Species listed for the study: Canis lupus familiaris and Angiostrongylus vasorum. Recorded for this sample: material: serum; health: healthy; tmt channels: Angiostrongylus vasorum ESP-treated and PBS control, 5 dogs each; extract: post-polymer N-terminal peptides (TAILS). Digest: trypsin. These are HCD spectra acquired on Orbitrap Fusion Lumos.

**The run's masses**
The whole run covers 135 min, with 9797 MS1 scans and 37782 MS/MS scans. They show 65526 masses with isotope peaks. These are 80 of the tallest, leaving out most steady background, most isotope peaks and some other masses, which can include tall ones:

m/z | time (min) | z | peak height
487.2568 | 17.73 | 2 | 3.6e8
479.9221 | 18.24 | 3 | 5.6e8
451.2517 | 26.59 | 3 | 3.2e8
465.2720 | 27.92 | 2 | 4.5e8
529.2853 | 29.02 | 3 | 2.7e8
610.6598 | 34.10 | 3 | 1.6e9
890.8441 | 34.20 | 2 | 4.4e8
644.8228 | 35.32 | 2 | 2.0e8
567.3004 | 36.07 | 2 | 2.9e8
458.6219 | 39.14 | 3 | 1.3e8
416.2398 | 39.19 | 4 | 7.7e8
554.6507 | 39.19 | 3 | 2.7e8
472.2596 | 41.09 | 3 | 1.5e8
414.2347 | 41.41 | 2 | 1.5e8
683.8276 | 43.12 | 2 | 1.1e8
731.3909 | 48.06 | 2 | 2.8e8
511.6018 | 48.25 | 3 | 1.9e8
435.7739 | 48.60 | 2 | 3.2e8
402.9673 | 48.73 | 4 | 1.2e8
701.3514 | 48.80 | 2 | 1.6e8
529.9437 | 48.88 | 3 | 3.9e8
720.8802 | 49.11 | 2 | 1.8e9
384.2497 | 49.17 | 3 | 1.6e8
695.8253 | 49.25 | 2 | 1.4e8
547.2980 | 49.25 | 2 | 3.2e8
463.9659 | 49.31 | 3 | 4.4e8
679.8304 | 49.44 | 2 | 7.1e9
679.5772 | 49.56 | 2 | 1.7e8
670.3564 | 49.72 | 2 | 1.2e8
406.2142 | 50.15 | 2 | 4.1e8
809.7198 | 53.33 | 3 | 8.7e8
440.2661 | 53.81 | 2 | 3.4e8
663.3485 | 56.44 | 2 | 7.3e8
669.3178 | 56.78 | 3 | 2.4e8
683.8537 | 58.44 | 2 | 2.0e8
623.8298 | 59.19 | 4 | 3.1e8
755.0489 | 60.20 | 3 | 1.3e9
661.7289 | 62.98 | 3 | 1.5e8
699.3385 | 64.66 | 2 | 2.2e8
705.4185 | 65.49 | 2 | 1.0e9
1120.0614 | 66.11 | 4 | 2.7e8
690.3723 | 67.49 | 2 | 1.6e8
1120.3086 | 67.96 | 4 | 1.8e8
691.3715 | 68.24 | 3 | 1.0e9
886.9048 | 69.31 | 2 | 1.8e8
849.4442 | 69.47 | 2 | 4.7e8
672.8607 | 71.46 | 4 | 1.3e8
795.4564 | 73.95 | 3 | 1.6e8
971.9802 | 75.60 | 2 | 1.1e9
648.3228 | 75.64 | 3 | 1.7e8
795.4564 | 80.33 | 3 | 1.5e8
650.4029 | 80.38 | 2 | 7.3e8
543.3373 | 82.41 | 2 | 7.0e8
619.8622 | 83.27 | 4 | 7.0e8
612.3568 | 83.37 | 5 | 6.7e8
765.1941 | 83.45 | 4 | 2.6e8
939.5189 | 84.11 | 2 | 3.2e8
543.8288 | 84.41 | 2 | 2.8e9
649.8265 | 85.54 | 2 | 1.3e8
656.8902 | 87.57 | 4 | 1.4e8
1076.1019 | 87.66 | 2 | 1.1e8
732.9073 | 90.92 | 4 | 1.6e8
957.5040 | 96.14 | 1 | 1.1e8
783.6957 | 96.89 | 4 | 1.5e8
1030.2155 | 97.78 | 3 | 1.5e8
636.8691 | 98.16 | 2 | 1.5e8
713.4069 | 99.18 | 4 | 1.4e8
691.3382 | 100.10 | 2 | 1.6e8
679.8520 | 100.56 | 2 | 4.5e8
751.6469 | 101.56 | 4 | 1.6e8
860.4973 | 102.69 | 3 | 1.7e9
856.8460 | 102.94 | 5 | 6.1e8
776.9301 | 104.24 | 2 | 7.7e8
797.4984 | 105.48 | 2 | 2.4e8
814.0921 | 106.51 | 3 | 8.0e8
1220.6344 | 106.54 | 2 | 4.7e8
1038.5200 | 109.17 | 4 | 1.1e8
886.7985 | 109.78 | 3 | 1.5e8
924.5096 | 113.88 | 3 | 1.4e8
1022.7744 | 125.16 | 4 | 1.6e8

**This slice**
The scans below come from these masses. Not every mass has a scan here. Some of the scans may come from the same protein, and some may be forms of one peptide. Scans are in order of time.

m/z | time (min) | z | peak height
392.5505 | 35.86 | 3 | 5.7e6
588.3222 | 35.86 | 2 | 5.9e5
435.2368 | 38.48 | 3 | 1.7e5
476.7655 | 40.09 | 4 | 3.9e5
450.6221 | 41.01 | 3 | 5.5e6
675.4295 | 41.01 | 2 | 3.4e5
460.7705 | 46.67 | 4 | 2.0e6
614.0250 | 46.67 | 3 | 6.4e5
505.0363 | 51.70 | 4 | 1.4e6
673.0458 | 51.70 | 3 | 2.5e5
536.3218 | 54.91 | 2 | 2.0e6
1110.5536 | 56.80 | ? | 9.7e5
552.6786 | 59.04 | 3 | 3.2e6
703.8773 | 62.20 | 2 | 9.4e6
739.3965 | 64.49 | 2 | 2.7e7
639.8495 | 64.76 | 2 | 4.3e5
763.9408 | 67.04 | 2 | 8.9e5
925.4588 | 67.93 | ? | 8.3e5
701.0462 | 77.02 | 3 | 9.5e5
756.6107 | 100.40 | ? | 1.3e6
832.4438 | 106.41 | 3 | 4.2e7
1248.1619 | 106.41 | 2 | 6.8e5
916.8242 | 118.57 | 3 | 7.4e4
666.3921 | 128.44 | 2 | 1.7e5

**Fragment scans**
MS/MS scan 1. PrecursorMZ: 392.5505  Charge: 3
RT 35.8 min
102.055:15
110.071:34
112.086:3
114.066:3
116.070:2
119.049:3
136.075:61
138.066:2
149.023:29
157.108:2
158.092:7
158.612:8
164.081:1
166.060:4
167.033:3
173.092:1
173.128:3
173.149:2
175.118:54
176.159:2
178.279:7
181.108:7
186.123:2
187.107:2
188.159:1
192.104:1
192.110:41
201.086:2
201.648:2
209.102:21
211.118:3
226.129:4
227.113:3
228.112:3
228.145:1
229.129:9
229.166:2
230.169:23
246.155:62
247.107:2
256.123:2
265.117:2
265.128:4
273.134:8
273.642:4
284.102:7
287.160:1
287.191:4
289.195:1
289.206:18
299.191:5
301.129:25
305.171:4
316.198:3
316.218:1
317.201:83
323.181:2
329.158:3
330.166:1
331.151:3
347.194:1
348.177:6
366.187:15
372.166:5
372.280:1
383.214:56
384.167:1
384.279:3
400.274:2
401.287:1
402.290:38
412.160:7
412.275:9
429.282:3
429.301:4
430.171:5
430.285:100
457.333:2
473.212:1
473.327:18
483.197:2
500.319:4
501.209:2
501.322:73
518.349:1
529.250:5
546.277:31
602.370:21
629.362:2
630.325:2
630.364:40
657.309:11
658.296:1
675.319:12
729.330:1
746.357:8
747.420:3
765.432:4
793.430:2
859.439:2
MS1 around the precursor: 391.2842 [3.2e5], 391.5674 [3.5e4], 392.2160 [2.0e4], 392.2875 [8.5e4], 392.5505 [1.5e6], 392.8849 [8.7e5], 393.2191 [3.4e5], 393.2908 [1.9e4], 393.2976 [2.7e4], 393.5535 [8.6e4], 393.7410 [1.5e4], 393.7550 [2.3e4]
Ion assignments: {"175.118": "y1", "246.155": "y2", "383.214": "y3", "192.110": "y3²⁺", "546.277": "y4", "273.642": "y4²⁺", "675.319": "y5", "746.357": "y6", "859.439": "y7", "317.201": "b1", "430.285": "b2", "501.322": "b3", "630.364": "b4", "793.430": "b5", "157.108": "y1-H2O", "158.092": "y1-NH3", "228.145": "y2-H2O", "229.129": "y2-NH3", "366.187": "y3-NH3", "529.250": "y4-NH3", "265.128": "y4-NH3²⁺", "657.309": "y5-H2O", "658.296": "y5-NH3", "329.158": "y5-H2O²⁺", "729.330": "y6-NH3", "412.275": "b2-H2O", "289.206": "a1", "402.290": "a2", "473.327": "a3", "602.370": "a4", "765.432": "a5", "173.092": "int. AE-CO", "181.108": "int. HA-CO", "201.086": "int. AE", "209.102": "int. HA", "273.134": "int. YH-CO", "301.129": "int. YH", "372.166": "int. YHA", "412.160": "int. EYH-H2O", "430.171": "int. EYH", "501.209": "int. AEYH", "102.055": "imm. E", "110.071": "imm. H", "112.086": "imm. R-NH3", "136.075": "imm. Y", "230.169": "tag ion"}
Candidate: [TMT6plex]-SLAEYHAR, near certain

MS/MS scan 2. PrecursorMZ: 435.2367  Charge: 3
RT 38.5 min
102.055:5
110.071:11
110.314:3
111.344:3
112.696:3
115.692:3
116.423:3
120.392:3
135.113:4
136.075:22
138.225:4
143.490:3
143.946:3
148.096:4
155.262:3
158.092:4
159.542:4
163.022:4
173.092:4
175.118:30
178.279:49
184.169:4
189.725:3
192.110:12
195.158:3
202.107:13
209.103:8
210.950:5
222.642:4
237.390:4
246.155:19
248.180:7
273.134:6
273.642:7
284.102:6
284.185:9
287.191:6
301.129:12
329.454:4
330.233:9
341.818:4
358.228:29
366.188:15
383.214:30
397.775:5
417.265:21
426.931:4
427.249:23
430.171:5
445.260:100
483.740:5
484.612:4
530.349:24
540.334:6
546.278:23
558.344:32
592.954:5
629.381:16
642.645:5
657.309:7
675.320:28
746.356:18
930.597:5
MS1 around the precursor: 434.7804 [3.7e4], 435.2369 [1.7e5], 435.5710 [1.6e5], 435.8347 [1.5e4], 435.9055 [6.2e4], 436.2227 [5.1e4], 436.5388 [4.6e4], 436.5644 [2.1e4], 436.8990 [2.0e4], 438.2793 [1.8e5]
Relative to scan 1, the neutral mass is about 128.06 Da heavier. Recurring here: scan 1's y1, y2, y3, y3²⁺, y4, y4²⁺, y5 and y6. Shifted by that mass: that scan's b1 to 445.260 (b3 here), b2 to 558.344 (b4 here), b3 to 629.381 (b5 here).
Ion assignments: {"175.118": "y1", "246.155": "y2", "383.214": "y3", "192.110": "y3²⁺", "546.278": "y4", "273.642": "y4²⁺", "675.320": "y5", "746.356": "y6", "287.191": "b1", "358.228": "b2", "445.260": "b3", "558.344": "b4", "629.381": "b5", "158.092": "y1-NH3", "366.188": "y3-NH3", "657.309": "y5-H2O", "427.249": "b3-H2O", "540.334": "b4-H2O", "330.233": "a2", "417.265": "a3", "530.349": "a4", "209.103": "int. HA", "273.134": "int. YH-CO", "301.129": "int. YH", "430.171": "int. EYH", "102.055": "imm. E", "110.071": "imm. H", "136.075": "imm. Y"}
Candidate: [TMT6plex]-GASLAEYHAR, near certain

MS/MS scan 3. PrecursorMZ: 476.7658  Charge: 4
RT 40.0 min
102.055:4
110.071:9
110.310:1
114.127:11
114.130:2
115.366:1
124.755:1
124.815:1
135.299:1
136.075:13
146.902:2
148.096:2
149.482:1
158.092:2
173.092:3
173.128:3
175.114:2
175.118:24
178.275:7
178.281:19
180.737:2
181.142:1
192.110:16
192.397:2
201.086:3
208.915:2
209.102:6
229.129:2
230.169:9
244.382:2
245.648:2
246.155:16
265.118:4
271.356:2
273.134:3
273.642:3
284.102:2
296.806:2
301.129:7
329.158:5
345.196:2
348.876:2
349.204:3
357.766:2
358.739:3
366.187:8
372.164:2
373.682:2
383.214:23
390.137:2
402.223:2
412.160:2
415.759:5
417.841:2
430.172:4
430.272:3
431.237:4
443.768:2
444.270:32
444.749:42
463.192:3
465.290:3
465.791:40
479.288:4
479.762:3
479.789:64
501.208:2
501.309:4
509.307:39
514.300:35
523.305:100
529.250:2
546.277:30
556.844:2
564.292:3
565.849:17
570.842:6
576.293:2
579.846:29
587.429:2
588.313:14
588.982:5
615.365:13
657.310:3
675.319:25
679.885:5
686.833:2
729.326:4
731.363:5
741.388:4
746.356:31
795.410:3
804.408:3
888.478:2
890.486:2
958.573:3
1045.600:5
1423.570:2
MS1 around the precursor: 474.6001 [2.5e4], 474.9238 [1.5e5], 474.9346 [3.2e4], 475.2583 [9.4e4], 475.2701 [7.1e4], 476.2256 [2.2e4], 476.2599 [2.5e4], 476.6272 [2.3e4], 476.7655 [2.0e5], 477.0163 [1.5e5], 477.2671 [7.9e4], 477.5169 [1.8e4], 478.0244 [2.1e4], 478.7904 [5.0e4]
Against scan 2, this peptide measures about 600.35 Da heavier. Recurring here: scan 2's y1, y2, y3, y3²⁺, y4, y4²⁺, y5 and y6. Moved by the same mass: scan 2's b2 to 958.573 (b6 here), b3 to 1045.600 (b7 here).
Ion assignments: {"175.118": "y1", "246.155": "y2", "383.214": "y3", "192.110": "y3²⁺", "546.277": "y4", "273.642": "y4²⁺", "675.319": "y5", "746.356": "y6", "373.682": "y6²⁺", "587.429": "b1", "358.739": "b2²⁺", "415.759": "b4²⁺", "444.270": "b5²⁺", "958.573": "b6", "479.789": "b6²⁺", "1045.600": "b7", "523.305": "b7²⁺", "579.846": "b8²⁺", "615.365": "b9²⁺", "679.885": "b10²⁺", "158.092": "y1-NH3", "229.129": "y2-NH3", "366.187": "y3-NH3", "529.250": "y4-NH3", "657.310": "y5-H2O", "329.158": "y5-H2O²⁺", "729.326": "y6-NH3", "514.300": "b7-H2O²⁺", "570.842": "b8-H2O²⁺", "173.092": "int. AE-CO", "201.086": "int. AE", "209.102": "int. HA", "273.134": "int. YH-CO", "301.129": "int. YH", "372.164": "int. YHA", "412.160": "int. EYH-H2O", "430.172": "int. EYH", "501.208": "int. AEYH", "102.055": "imm. E", "110.071": "imm. H", "136.075": "imm. Y", "230.169": "tag ion"}
Candidate: [TMT6plex]-K[TMT6plex]EGGGASLAEYHAR, near certain

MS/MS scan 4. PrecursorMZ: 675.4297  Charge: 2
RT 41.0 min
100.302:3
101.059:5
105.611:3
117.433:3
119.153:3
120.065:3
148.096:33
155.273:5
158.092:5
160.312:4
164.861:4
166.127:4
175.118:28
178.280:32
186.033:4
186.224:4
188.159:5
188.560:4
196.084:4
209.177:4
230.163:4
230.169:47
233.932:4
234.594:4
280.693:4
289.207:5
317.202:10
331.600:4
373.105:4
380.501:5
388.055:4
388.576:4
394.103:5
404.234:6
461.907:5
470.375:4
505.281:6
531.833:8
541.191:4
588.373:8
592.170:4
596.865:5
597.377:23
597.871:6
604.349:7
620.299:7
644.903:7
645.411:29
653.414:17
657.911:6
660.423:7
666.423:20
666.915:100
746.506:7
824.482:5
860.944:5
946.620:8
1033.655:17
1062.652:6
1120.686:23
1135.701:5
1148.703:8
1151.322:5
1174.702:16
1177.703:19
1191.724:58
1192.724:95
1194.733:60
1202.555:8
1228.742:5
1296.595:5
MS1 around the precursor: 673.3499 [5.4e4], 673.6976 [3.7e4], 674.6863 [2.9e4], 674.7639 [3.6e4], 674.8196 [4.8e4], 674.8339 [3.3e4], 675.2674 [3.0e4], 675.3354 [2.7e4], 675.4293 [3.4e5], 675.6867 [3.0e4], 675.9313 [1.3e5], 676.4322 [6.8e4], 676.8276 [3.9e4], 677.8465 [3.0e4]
Ion assignments: {"175.118": "y1", "746.506": "y4", "946.620": "y6", "1033.655": "y7", "317.202": "b1", "404.234": "b2", "505.281": "b3", "604.349": "b4", "1062.652": "b6", "531.833": "b6²⁺", "588.373": "b7²⁺", "158.092": "y1-NH3", "289.207": "a1", "666.423": "p-H2O²⁺", "666.915": "p-NH3²⁺", "230.169": "tag ion"}
Candidate: [TMT6plex]-SSTVTK[TMT6plex]LR, near certain

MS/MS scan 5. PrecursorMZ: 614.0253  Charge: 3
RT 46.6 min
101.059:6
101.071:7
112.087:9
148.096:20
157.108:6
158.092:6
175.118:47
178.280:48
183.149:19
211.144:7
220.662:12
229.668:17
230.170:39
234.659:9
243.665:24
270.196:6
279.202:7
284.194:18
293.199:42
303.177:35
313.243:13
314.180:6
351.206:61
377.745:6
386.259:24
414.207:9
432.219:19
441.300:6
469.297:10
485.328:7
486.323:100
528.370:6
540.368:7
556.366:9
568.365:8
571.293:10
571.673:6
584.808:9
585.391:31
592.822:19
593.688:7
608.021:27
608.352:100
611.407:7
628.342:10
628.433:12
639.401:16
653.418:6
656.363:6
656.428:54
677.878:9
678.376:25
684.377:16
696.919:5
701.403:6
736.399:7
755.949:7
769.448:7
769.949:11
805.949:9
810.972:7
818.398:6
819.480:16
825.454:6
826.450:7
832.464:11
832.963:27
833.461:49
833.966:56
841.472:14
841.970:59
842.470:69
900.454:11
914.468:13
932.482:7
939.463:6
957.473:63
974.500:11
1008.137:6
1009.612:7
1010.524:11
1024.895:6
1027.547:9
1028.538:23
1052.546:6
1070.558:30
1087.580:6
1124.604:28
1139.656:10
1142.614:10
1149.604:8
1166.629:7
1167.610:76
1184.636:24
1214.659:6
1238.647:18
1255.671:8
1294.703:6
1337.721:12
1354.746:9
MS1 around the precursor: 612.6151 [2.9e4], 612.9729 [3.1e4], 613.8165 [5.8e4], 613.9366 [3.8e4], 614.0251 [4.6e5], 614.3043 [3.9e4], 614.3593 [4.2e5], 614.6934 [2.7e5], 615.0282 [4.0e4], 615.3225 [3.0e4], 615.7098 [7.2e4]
Ion assignments: {"175.118": "y1", "303.177": "y3", "432.219": "y4", "701.403": "y6", "351.206": "y6²⁺", "974.500": "y9", "1087.580": "y10", "1184.636": "y11", "592.822": "y11²⁺", "1255.671": "y12", "628.342": "y12²⁺", "1354.746": "y13", "677.878": "y13²⁺", "486.323": "b2", "243.665": "b2²⁺", "585.391": "b3", "293.199": "b3²⁺", "656.428": "b4", "1139.656": "b9", "769.448": "b12²⁺", "157.108": "y1-H2O", "158.092": "y1-NH3", "414.207": "y4-H2O", "571.293": "y5-NH3", "684.377": "y6-NH3", "900.454": "y8-NH3", "957.473": "y9-NH3", "1070.558": "y10-NH3", "1166.629": "y11-H2O", "1167.610": "y11-NH3", "1238.647": "y12-NH3", "1337.721": "y13-NH3", "469.297": "b2-NH3", "234.659": "b2-H2O²⁺", "568.365": "b3-NH3", "284.194": "b3-H2O²⁺", "639.401": "b4-NH3", "101.071": "a1", "628.433": "a4", "608.021": "p-H2O³⁺", "608.352": "p-NH3³⁺", "183.149": "int. PL-CO", "211.144": "int. PL", "528.370": "int. K[TMT6plex]VA", "112.087": "imm. R-NH3", "230.170": "tag ion", "769.949": "b12²⁺ 13C"}
Candidate: QK[TMT6plex]VAPLGSELREGAR, near certain

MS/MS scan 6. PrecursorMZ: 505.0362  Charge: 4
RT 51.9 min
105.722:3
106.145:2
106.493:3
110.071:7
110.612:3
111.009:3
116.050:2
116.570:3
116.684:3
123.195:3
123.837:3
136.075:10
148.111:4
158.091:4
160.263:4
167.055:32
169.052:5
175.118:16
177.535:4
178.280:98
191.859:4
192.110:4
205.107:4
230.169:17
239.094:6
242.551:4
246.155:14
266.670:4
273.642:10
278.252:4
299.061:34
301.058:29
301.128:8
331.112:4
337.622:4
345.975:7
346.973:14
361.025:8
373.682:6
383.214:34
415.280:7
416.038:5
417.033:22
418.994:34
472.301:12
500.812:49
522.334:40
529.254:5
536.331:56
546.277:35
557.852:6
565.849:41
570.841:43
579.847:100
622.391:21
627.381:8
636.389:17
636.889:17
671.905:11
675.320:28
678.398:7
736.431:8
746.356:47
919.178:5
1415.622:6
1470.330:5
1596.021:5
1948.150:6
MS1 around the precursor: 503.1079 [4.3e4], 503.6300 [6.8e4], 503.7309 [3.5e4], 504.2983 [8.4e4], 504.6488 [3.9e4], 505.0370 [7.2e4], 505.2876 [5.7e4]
Compared with scan 3, the neutral mass is about 113.08 Da heavier. Shared peaks include scan 3's y2, y3, y3²⁺, y4, y4²⁺, y5, y6 and y6²⁺. Shifted by that mass, divided by the ion's charge: scan 3's b2²⁺ to 415.280 (b3²⁺ here), b4²⁺ to 472.301 (b5²⁺ here), b5²⁺ to 500.812 (b6²⁺ here), b6²⁺ to 536.331 (b7²⁺ here), b7²⁺ to 579.847 (b8²⁺ here).
Ion assignments: {"175.118": "y1", "246.155": "y2", "383.214": "y3", "192.110": "y3²⁺", "546.277": "y4", "273.642": "y4²⁺", "675.320": "y5", "746.356": "y6", "373.682": "y6²⁺", "415.280": "b3²⁺", "472.301": "b5²⁺", "500.812": "b6²⁺", "536.331": "b7²⁺", "579.847": "b8²⁺", "636.389": "b9²⁺", "671.905": "b10²⁺", "736.431": "b11²⁺", "158.091": "y1-NH3", "529.254": "y4-NH3", "570.841": "b8-H2O²⁺", "627.381": "b9-H2O²⁺", "301.128": "int. YH", "110.071": "imm. H", "136.075": "imm. Y", "230.169": "tag ion", "636.889": "b9²⁺ 13C"}
Candidate: [TMT6plex]-LK[TMT6plex]EGGGASLAEYHAR, near certain

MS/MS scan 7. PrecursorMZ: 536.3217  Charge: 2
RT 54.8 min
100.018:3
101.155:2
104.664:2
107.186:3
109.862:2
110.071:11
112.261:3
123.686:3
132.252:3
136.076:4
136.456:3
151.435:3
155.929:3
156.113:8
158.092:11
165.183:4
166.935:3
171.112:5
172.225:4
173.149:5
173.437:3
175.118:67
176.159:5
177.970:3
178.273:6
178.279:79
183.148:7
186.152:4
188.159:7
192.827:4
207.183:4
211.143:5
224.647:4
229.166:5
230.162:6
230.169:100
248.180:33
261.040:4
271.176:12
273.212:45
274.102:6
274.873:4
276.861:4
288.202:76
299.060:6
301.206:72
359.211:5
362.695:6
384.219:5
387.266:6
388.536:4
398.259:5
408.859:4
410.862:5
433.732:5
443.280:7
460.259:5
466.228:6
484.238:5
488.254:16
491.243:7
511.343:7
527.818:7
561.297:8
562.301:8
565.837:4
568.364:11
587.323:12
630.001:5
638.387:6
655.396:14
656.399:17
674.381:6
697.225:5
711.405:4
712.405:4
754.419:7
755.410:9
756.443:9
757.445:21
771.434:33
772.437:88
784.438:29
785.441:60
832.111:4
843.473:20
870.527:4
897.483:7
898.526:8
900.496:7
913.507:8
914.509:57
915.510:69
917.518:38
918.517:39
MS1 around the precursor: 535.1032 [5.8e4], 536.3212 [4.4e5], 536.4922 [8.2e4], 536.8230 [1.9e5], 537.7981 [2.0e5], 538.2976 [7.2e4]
Ion assignments: {"175.118": "y1", "288.202": "y2", "561.297": "y5", "674.381": "y6", "771.434": "y7", "301.206": "b1", "398.259": "b2", "511.343": "b3", "568.364": "b4", "655.396": "b5", "784.438": "b6", "158.092": "y1-NH3", "271.176": "y2-NH3", "273.212": "a1", "756.443": "a6", "274.102": "int. GSE", "484.238": "int. PLGSE", "230.169": "tag ion"}
Candidate: [TMT6plex]-APLGSELR, near certain

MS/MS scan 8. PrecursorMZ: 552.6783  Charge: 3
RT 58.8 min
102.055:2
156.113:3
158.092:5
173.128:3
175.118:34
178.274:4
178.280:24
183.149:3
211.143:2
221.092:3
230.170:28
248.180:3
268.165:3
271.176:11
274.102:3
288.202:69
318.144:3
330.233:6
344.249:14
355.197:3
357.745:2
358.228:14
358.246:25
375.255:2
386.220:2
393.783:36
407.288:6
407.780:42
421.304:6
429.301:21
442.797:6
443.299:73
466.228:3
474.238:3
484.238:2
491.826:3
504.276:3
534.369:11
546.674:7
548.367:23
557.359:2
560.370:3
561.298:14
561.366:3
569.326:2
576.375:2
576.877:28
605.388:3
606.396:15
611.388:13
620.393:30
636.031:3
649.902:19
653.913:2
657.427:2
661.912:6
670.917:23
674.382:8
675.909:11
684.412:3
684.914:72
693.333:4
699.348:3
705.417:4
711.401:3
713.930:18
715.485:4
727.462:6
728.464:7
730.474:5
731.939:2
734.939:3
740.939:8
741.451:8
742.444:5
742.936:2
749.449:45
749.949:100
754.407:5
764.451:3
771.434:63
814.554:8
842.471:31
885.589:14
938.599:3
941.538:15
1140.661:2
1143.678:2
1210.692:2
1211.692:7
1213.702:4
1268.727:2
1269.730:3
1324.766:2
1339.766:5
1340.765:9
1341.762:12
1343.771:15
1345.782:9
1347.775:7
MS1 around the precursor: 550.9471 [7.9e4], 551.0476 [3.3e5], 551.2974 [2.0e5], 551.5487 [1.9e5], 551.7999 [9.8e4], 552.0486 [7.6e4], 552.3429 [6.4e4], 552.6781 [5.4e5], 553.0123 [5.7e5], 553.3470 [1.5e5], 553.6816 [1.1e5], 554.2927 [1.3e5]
Against scan 7, this peptide measures about 584.38 Da heavier. Shared peaks include that scan's y1, y2, y5, y6 and y7. Moved by the same mass: that scan's b1 to 885.589 (b4 here).
Ion assignments: {"175.118": "y1", "288.202": "y2", "504.276": "y4", "561.298": "y5", "674.382": "y6", "771.434": "y7", "386.220": "y7²⁺", "842.471": "y8", "941.538": "y9", "649.902": "y10²⁺", "358.228": "b1", "715.485": "b2", "358.246": "b2²⁺", "814.554": "b3", "407.780": "b3²⁺", "885.589": "b4", "443.299": "b4²⁺", "491.826": "b5²⁺", "548.367": "b6²⁺", "576.877": "b7²⁺", "620.393": "b8²⁺", "684.914": "b9²⁺", "741.451": "b10²⁺", "158.092": "y1-NH3", "271.176": "y2-NH3", "754.407": "y7-NH3", "611.388": "b8-H2O²⁺", "675.909": "b9-H2O²⁺", "330.233": "a1", "546.674": "p-H2O³⁺", "183.149": "int. PL-CO", "211.143": "int. PL", "268.165": "int. VAP", "274.102": "int. GSE", "355.197": "int. PLGS", "484.238": "int. PLGSE", "102.055": "imm. E", "230.170": "tag ion"}
Candidate: [TMT6plex]-QK[TMT6plex]VAPLGSELR, near certain

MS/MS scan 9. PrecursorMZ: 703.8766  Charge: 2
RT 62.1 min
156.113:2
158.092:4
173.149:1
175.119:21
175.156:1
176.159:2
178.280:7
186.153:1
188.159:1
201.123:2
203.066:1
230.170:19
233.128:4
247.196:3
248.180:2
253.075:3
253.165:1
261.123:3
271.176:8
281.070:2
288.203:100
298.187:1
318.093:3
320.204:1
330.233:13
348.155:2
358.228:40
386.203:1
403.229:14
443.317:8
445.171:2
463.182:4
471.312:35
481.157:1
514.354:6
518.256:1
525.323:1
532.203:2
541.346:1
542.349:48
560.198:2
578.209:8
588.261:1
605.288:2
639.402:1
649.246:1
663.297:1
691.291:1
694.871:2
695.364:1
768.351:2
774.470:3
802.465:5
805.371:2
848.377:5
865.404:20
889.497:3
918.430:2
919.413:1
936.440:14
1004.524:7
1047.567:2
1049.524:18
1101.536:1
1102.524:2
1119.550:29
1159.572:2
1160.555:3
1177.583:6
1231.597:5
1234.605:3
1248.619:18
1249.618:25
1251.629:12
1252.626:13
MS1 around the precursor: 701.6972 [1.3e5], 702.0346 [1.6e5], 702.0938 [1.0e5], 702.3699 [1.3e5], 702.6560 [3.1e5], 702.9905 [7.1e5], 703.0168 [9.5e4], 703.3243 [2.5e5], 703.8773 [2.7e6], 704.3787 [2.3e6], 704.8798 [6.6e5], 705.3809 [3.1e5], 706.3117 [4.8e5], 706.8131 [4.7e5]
Ion assignments: {"175.119": "y1", "288.203": "y2", "403.229": "y3", "518.256": "y4", "605.288": "y5", "768.351": "y6", "865.404": "y7", "936.440": "y8", "1049.524": "y9", "358.228": "b1", "471.312": "b2", "542.349": "b3", "639.402": "b4", "802.465": "b5", "889.497": "b6", "1004.524": "b7", "1119.550": "b8", "158.092": "y1-NH3", "271.176": "y2-NH3", "386.203": "y3-NH3", "588.261": "y5-NH3", "848.377": "y7-NH3", "918.430": "y8-H2O", "919.413": "y8-NH3", "525.323": "b3-NH3", "1101.536": "b8-H2O", "1102.524": "b8-NH3", "330.233": "a1", "443.317": "a2", "514.354": "a3", "774.470": "a5", "694.871": "p-H2O²⁺", "695.364": "p-NH3²⁺", "203.066": "int. SD", "233.128": "int. PY-CO", "261.123": "int. PY", "318.093": "int. SDD", "348.155": "int. PYS", "463.182": "int. PYSD", "481.157": "int. YSDD", "578.209": "int. PYSDD", "691.291": "int. PYSDDL", "230.170": "tag ion"}
Candidate: [TMT6plex]-QLAPYSDDLR, near certain

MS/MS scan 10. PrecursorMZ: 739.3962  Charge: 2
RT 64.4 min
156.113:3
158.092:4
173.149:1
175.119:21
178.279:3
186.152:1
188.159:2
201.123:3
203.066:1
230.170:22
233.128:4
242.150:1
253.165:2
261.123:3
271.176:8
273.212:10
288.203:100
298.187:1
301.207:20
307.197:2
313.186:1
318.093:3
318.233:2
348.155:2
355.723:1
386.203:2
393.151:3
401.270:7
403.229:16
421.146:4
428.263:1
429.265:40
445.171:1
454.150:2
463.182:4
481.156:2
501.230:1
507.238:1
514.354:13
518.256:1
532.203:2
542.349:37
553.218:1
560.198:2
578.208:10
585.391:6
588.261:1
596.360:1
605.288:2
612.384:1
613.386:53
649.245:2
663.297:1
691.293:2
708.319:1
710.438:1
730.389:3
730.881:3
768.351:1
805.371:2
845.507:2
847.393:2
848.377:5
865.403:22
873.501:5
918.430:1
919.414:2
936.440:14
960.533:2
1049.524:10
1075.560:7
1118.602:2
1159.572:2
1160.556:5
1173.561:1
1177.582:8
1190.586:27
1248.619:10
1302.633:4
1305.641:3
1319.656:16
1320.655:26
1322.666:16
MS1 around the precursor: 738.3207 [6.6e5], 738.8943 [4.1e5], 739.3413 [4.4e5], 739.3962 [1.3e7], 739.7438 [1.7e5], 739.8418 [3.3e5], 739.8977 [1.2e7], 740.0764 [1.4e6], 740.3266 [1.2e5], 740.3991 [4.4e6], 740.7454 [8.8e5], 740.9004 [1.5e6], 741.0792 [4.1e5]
Relative to scan 9, this peptide measures about 71.04 Da heavier. The peaks in common include scan 9's y2, y3, y4, y5, y6, y7, y8 and y9. Moved by the same mass: that scan's b1 to 429.265 (b2 here), b2 to 542.349 (b3 here), b3 to 613.386 (b4 here), b4 to 710.438 (b5 here), b5 to 873.501 (b6 here).
Ion assignments: {"175.119": "y1", "288.203": "y2", "403.229": "y3", "518.256": "y4", "605.288": "y5", "768.351": "y6", "865.403": "y7", "936.440": "y8", "1049.524": "y9", "1177.582": "y10", "301.207": "b1", "429.265": "b2", "542.349": "b3", "613.386": "b4", "710.438": "b5", "873.501": "b6", "960.533": "b7", "1075.560": "b8", "1190.586": "b9", "158.092": "y1-NH3", "271.176": "y2-NH3", "386.203": "y3-NH3", "501.230": "y4-NH3", "588.261": "y5-NH3", "847.393": "y7-H2O", "848.377": "y7-NH3", "918.430": "y8-H2O", "919.414": "y8-NH3", "1159.572": "y10-H2O", "1160.556": "y10-NH3", "596.360": "b4-NH3", "1173.561": "b9-NH3", "273.212": "a1", "401.270": "a2", "514.354": "a3", "585.391": "a4", "845.507": "a6", "730.389": "p-H2O²⁺", "730.881": "p-NH3²⁺", "203.066": "int. SD", "233.128": "int. PY-CO", "242.150": "int. QL", "261.123": "int. PY", "313.186": "int. QLA", "318.093": "int. SDD", "348.155": "int. PYS", "463.182": "int. PYSD", "481.156": "int. YSDD", "578.208": "int. PYSDD", "691.293": "int. PYSDDL", "230.170": "tag ion"}
Candidate: [TMT6plex]-AQLAPYSDDLR, near certain

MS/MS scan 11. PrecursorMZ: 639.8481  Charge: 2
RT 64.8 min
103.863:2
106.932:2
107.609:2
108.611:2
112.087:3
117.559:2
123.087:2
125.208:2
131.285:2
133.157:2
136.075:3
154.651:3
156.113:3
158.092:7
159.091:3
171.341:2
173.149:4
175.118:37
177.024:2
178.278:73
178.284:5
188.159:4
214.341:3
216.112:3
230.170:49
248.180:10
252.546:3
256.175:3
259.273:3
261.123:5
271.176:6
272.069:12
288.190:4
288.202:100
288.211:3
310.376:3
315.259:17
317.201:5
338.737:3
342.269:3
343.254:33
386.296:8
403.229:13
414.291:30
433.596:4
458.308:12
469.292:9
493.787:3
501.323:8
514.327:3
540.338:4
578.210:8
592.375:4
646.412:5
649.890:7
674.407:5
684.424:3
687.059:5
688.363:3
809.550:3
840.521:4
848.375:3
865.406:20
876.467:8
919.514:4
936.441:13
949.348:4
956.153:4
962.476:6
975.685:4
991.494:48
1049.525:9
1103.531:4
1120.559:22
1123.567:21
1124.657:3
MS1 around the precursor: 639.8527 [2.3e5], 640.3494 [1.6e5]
Relative to scan 9, the neutral mass is about 128.06 Da lighter. Shared peaks include that scan's y1, y2, y3, y7 and y8. Shifted by that mass: scan 9's b2 to 343.254 (b1 here), b3 to 414.291 (b2 here), b5 to 674.407 (b4 here), b7 to 876.467 (b6 here), b8 to 991.494 (b7 here).
Ion assignments: {"175.118": "y1", "288.202": "y2", "403.229": "y3", "865.406": "y7", "936.441": "y8", "343.254": "b1", "414.291": "b2", "674.407": "b4", "876.467": "b6", "991.494": "b7", "158.092": "y1-NH3", "271.176": "y2-NH3", "848.375": "y7-NH3", "315.259": "a1", "386.296": "a2", "646.412": "a4", "261.123": "int. PY", "578.210": "int. PYSDD", "112.087": "imm. R-NH3", "136.075": "imm. Y", "230.170": "tag ion"}
Candidate: [TMT6plex]-LAPYSDDLR, near certain

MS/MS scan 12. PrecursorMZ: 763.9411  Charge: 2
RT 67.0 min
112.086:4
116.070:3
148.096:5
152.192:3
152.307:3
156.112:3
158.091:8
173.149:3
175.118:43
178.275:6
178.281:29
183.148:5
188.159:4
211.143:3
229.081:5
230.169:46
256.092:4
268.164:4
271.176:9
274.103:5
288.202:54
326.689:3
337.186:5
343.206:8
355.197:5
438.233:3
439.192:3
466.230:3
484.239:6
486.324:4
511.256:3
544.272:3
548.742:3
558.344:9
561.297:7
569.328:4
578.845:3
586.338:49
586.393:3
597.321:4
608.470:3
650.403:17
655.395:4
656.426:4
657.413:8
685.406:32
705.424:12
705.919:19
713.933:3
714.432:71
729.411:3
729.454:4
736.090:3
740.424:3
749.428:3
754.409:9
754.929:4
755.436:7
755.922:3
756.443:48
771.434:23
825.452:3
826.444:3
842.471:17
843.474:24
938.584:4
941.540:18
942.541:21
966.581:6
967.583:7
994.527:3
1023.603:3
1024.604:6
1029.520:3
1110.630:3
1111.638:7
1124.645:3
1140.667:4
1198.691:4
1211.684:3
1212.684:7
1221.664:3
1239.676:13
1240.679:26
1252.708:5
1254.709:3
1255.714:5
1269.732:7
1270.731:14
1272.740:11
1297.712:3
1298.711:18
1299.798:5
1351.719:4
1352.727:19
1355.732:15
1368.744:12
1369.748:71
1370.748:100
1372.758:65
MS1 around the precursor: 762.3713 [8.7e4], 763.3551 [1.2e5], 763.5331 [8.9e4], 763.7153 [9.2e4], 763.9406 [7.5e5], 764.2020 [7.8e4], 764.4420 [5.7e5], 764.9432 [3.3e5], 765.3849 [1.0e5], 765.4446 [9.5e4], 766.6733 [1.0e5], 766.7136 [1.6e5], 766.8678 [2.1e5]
Compared with scan 8, this peptide measures about 129.15 Da lighter. The peaks in common include that scan's y1, y2, y5, y7, y8 and y9. Moved by the same mass: scan 8's b2 to 586.338, b3 to 685.406, b4 to 756.443.
Ion assignments: {"175.118": "y1", "288.202": "y2", "561.297": "y5", "771.434": "y7", "842.471": "y8", "941.540": "y9", "586.338": "b2", "685.406": "b3", "756.443": "b4", "966.581": "b6", "1023.603": "b7", "1110.630": "b8", "1239.676": "b9", "158.091": "y1-NH3", "271.176": "y2-NH3", "544.272": "y5-NH3", "754.409": "y7-NH3", "825.452": "y8-NH3", "1221.664": "b9-H2O", "558.344": "a2", "657.413": "a3", "938.584": "a6", "1211.684": "a9", "754.929": "p-H2O²⁺", "256.092": "int. GSE-H2O", "268.164": "int. VAP", "274.103": "int. GSE", "355.197": "int. PLGS", "484.239": "int. PLGSE", "597.321": "int. PLGSEL", "112.086": "imm. R-NH3", "230.169": "tag ion", "755.436": "p-H2O²⁺ 13C", "942.541": "y9 13C", "967.583": "b6 13C"}
Candidate: [TMT6plex]-QK[Succinyl]VAPLGSELR, very likely

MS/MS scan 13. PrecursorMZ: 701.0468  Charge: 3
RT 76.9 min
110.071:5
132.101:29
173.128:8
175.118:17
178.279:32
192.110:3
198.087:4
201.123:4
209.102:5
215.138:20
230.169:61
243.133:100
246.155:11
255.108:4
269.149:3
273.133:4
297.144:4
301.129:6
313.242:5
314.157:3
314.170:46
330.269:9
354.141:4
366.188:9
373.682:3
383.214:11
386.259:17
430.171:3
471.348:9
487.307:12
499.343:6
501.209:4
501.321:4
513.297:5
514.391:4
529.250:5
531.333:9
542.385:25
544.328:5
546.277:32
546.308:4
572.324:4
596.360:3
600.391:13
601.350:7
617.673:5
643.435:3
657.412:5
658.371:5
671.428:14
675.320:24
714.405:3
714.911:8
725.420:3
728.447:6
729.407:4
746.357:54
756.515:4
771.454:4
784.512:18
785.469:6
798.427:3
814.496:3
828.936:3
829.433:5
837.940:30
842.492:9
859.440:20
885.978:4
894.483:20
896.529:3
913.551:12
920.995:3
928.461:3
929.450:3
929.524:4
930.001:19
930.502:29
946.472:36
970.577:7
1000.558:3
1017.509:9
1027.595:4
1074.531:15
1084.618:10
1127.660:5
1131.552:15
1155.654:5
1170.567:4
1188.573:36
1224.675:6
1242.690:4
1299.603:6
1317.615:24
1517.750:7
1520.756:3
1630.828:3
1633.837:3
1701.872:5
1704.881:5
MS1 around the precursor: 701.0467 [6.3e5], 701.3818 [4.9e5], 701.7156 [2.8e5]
Relative to scan 6, the neutral mass is about 84.00 Da heavier. Recurring here: scan 6's y1, y2, y3, y3²⁺, y4, y5, y6 and y6²⁺.
Ion assignments: {"175.118": "y1", "246.155": "y2", "383.214": "y3", "192.110": "y3²⁺", "546.277": "y4", "675.320": "y5", "746.357": "y6", "373.682": "y6²⁺", "859.440": "y7", "946.472": "y8", "1017.509": "y9", "1074.531": "y10", "1131.552": "y11", "1188.573": "y12", "1317.615": "y13", "837.940": "y14²⁺", "894.483": "y15²⁺", "930.001": "y16²⁺", "243.133": "b2", "314.170": "b3", "784.512": "b5", "913.551": "b6", "970.577": "b7", "1027.595": "b8", "1084.618": "b9", "1155.654": "b10", "1242.690": "b11", "366.188": "y3-NH3", "529.250": "y4-NH3", "928.461": "y8-H2O", "929.450": "y8-NH3", "1170.567": "y12-H2O", "1299.603": "y13-H2O", "828.936": "y14-H2O²⁺", "829.433": "y14-NH3²⁺", "920.995": "y16-H2O²⁺", "896.529": "b6-NH3", "1224.675": "b11-H2O", "1701.872": "b15-NH3", "215.138": "a2", "756.515": "a5", "1127.660": "a10", "173.128": "int. SL-CO", "201.123": "int. SL", "209.102": "int. HA", "273.133": "int. YH-CO", "301.129": "int. YH", "430.171": "int. EYH", "471.348": "int. LK[TMT6plex]", "487.307": "int. K[TMT6plex]E", "501.209": "int. AEYH", "542.385": "int. ALK[TMT6plex]", "544.328": "int. K[TMT6plex]EG", "600.391": "int. LK[TMT6plex]E", "601.350": "int. K[TMT6plex]EGG", "657.412": "int. LK[TMT6plex]EG", "671.428": "int. EALK[TMT6plex]", "110.071": "imm. H", "230.169": "tag ion", "930.502": "y16²⁺ 13C"}
Candidate: LEALK[TMT6plex]EGGGASLAEYHAR, near certain

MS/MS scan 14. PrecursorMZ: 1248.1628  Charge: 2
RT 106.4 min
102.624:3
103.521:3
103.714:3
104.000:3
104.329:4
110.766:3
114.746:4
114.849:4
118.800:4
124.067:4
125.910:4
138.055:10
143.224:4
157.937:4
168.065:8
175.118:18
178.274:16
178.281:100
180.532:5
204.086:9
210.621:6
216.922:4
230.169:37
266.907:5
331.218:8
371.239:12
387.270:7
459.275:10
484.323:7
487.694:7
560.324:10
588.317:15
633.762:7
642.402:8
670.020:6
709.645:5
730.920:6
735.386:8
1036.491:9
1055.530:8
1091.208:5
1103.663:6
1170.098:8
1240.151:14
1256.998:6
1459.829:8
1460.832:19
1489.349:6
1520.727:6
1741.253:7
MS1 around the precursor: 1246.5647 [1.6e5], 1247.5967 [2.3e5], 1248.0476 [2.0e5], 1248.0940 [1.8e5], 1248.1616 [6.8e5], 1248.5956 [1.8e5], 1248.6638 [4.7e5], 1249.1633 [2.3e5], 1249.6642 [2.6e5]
Ion assignments: {"175.118": "y1", "387.270": "y3", "1103.663": "y7", "1459.829": "y10", "331.218": "b1", "459.275": "b2", "588.317": "b3", "735.386": "b4", "1036.491": "b6", "560.324": "a3", "230.169": "tag ion"}
Candidate: [TMT6plex]-TQEFWDNLEK[TMT6plex]ETEVLR, near certain

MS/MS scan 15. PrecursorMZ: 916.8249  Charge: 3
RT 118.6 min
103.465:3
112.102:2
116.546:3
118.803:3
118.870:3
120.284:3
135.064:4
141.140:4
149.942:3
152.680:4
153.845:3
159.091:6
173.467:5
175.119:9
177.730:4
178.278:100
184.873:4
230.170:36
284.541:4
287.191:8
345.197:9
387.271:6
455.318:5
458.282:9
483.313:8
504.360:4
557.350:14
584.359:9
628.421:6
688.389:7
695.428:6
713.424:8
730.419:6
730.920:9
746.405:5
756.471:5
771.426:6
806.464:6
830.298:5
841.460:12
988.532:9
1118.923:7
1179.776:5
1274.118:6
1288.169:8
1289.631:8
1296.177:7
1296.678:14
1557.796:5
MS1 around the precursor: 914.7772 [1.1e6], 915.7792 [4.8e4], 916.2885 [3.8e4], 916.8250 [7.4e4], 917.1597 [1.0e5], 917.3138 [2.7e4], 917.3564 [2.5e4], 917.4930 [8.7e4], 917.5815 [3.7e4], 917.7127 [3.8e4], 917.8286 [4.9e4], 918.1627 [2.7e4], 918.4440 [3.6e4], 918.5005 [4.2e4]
Against scan 14, the neutral mass is about 253.14 Da heavier. Recurring here: scan 14's y1 and y3. Shifted by that mass: that scan's b1 to 584.359 (b4 here), b3 to 841.460 (b6 here), b4 to 988.532 (b7 here), b6 to 1289.631 (b9 here).
Ion assignments: {"175.119": "y1", "387.271": "y3", "746.405": "y6", "730.419": "y10²⁺", "287.191": "b1", "483.313": "b3", "584.359": "b4", "841.460": "b6", "988.532": "b7", "1289.631": "b9", "455.318": "a3", "159.091": "imm. W", "230.170": "tag ion", "730.920": "y10²⁺ 13C"}
Candidate: [TMT6plex]-GPVTQEFWDNLEK[TMT6plex]ETEVLR, near certain

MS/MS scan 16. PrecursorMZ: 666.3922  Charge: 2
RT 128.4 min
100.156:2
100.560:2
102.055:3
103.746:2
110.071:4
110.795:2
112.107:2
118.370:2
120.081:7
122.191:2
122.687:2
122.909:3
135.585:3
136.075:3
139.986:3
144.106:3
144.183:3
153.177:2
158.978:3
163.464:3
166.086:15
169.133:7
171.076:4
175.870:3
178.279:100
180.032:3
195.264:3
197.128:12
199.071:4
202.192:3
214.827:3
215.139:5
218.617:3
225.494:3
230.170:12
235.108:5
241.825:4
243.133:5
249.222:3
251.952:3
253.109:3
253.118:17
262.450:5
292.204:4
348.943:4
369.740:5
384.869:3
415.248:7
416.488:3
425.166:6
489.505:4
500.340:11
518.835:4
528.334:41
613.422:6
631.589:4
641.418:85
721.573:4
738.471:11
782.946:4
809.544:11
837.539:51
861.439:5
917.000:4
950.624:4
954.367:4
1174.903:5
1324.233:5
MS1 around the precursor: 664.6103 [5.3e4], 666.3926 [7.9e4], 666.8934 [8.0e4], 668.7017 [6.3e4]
Ion assignments: {"166.086": "y1", "253.118": "y2", "415.248": "b2", "528.334": "b3", "641.418": "b4", "738.471": "b5", "837.539": "b6", "950.624": "b7", "235.108": "y2-H2O", "500.340": "a3", "613.422": "a4", "809.544": "a6", "169.133": "int. PV-CO", "197.128": "int. PV", "215.139": "int. LE-CO", "243.133": "int. LE", "102.055": "imm. E", "120.081": "imm. F", "230.170": "tag ion"}
Candidate: [TMT6plex]-QGLLPVLESF, near certain

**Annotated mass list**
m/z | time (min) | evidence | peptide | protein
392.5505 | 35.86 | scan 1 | [TMT6plex]-SLAEYHAR | APOA1
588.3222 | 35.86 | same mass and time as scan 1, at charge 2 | [TMT6plex]-SLAEYHAR | APOA1
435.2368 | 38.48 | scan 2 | [TMT6plex]-GASLAEYHAR | APOA1
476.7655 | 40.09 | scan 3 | [TMT6plex]-K[TMT6plex]EGGGASLAEYHAR | APOA1
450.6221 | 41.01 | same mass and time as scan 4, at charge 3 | [TMT6plex]-SSTVTK[TMT6plex]LR | APOA1
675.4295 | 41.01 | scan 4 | [TMT6plex]-SSTVTK[TMT6plex]LR | APOA1
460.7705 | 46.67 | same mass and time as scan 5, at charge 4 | QK[TMT6plex]VAPLGSELREGAR | APOA1
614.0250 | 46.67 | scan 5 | QK[TMT6plex]VAPLGSELREGAR | APOA1
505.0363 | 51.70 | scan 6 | [TMT6plex]-LK[TMT6plex]EGGGASLAEYHAR | APOA1
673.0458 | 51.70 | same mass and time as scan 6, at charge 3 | [TMT6plex]-LK[TMT6plex]EGGGASLAEYHAR | APOA1
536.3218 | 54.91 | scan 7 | [TMT6plex]-APLGSELR | APOA1
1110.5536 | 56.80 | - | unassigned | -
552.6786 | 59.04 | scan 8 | [TMT6plex]-QK[TMT6plex]VAPLGSELR | APOA1
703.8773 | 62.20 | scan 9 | [TMT6plex]-QLAPYSDDLR | APOA1
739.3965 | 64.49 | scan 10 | [TMT6plex]-AQLAPYSDDLR | APOA1
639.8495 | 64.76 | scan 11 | [TMT6plex]-LAPYSDDLR | APOA1
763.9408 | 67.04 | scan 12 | [TMT6plex]-QK[Succinyl]VAPLGSELR | APOA1
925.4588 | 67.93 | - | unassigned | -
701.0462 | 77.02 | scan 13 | LEALK[TMT6plex]EGGGASLAEYHAR | APOA1
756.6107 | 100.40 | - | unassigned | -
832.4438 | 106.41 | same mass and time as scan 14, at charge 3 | [TMT6plex]-TQEFWDNLEK[TMT6plex]ETEVLR | APOA1
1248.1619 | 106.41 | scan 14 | [TMT6plex]-TQEFWDNLEK[TMT6plex]ETEVLR | APOA1
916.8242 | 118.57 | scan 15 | [TMT6plex]-GPVTQEFWDNLEK[TMT6plex]ETEVLR | APOA1
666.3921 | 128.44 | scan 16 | [TMT6plex]-QGLLPVLESF | APOA1

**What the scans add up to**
- Scans 1, 2, 3, 4, 5, 6, 7, 8, 9, 10, 11, 12, 13, 14, 15 and 16: 15 peptides of Apolipoprotein A-I (APOA1, P02648, Canis lupus). These scans cover residues 77-84, 88-106, 140-154, 184-194, 201-218 and 239-248 of its 266 residues.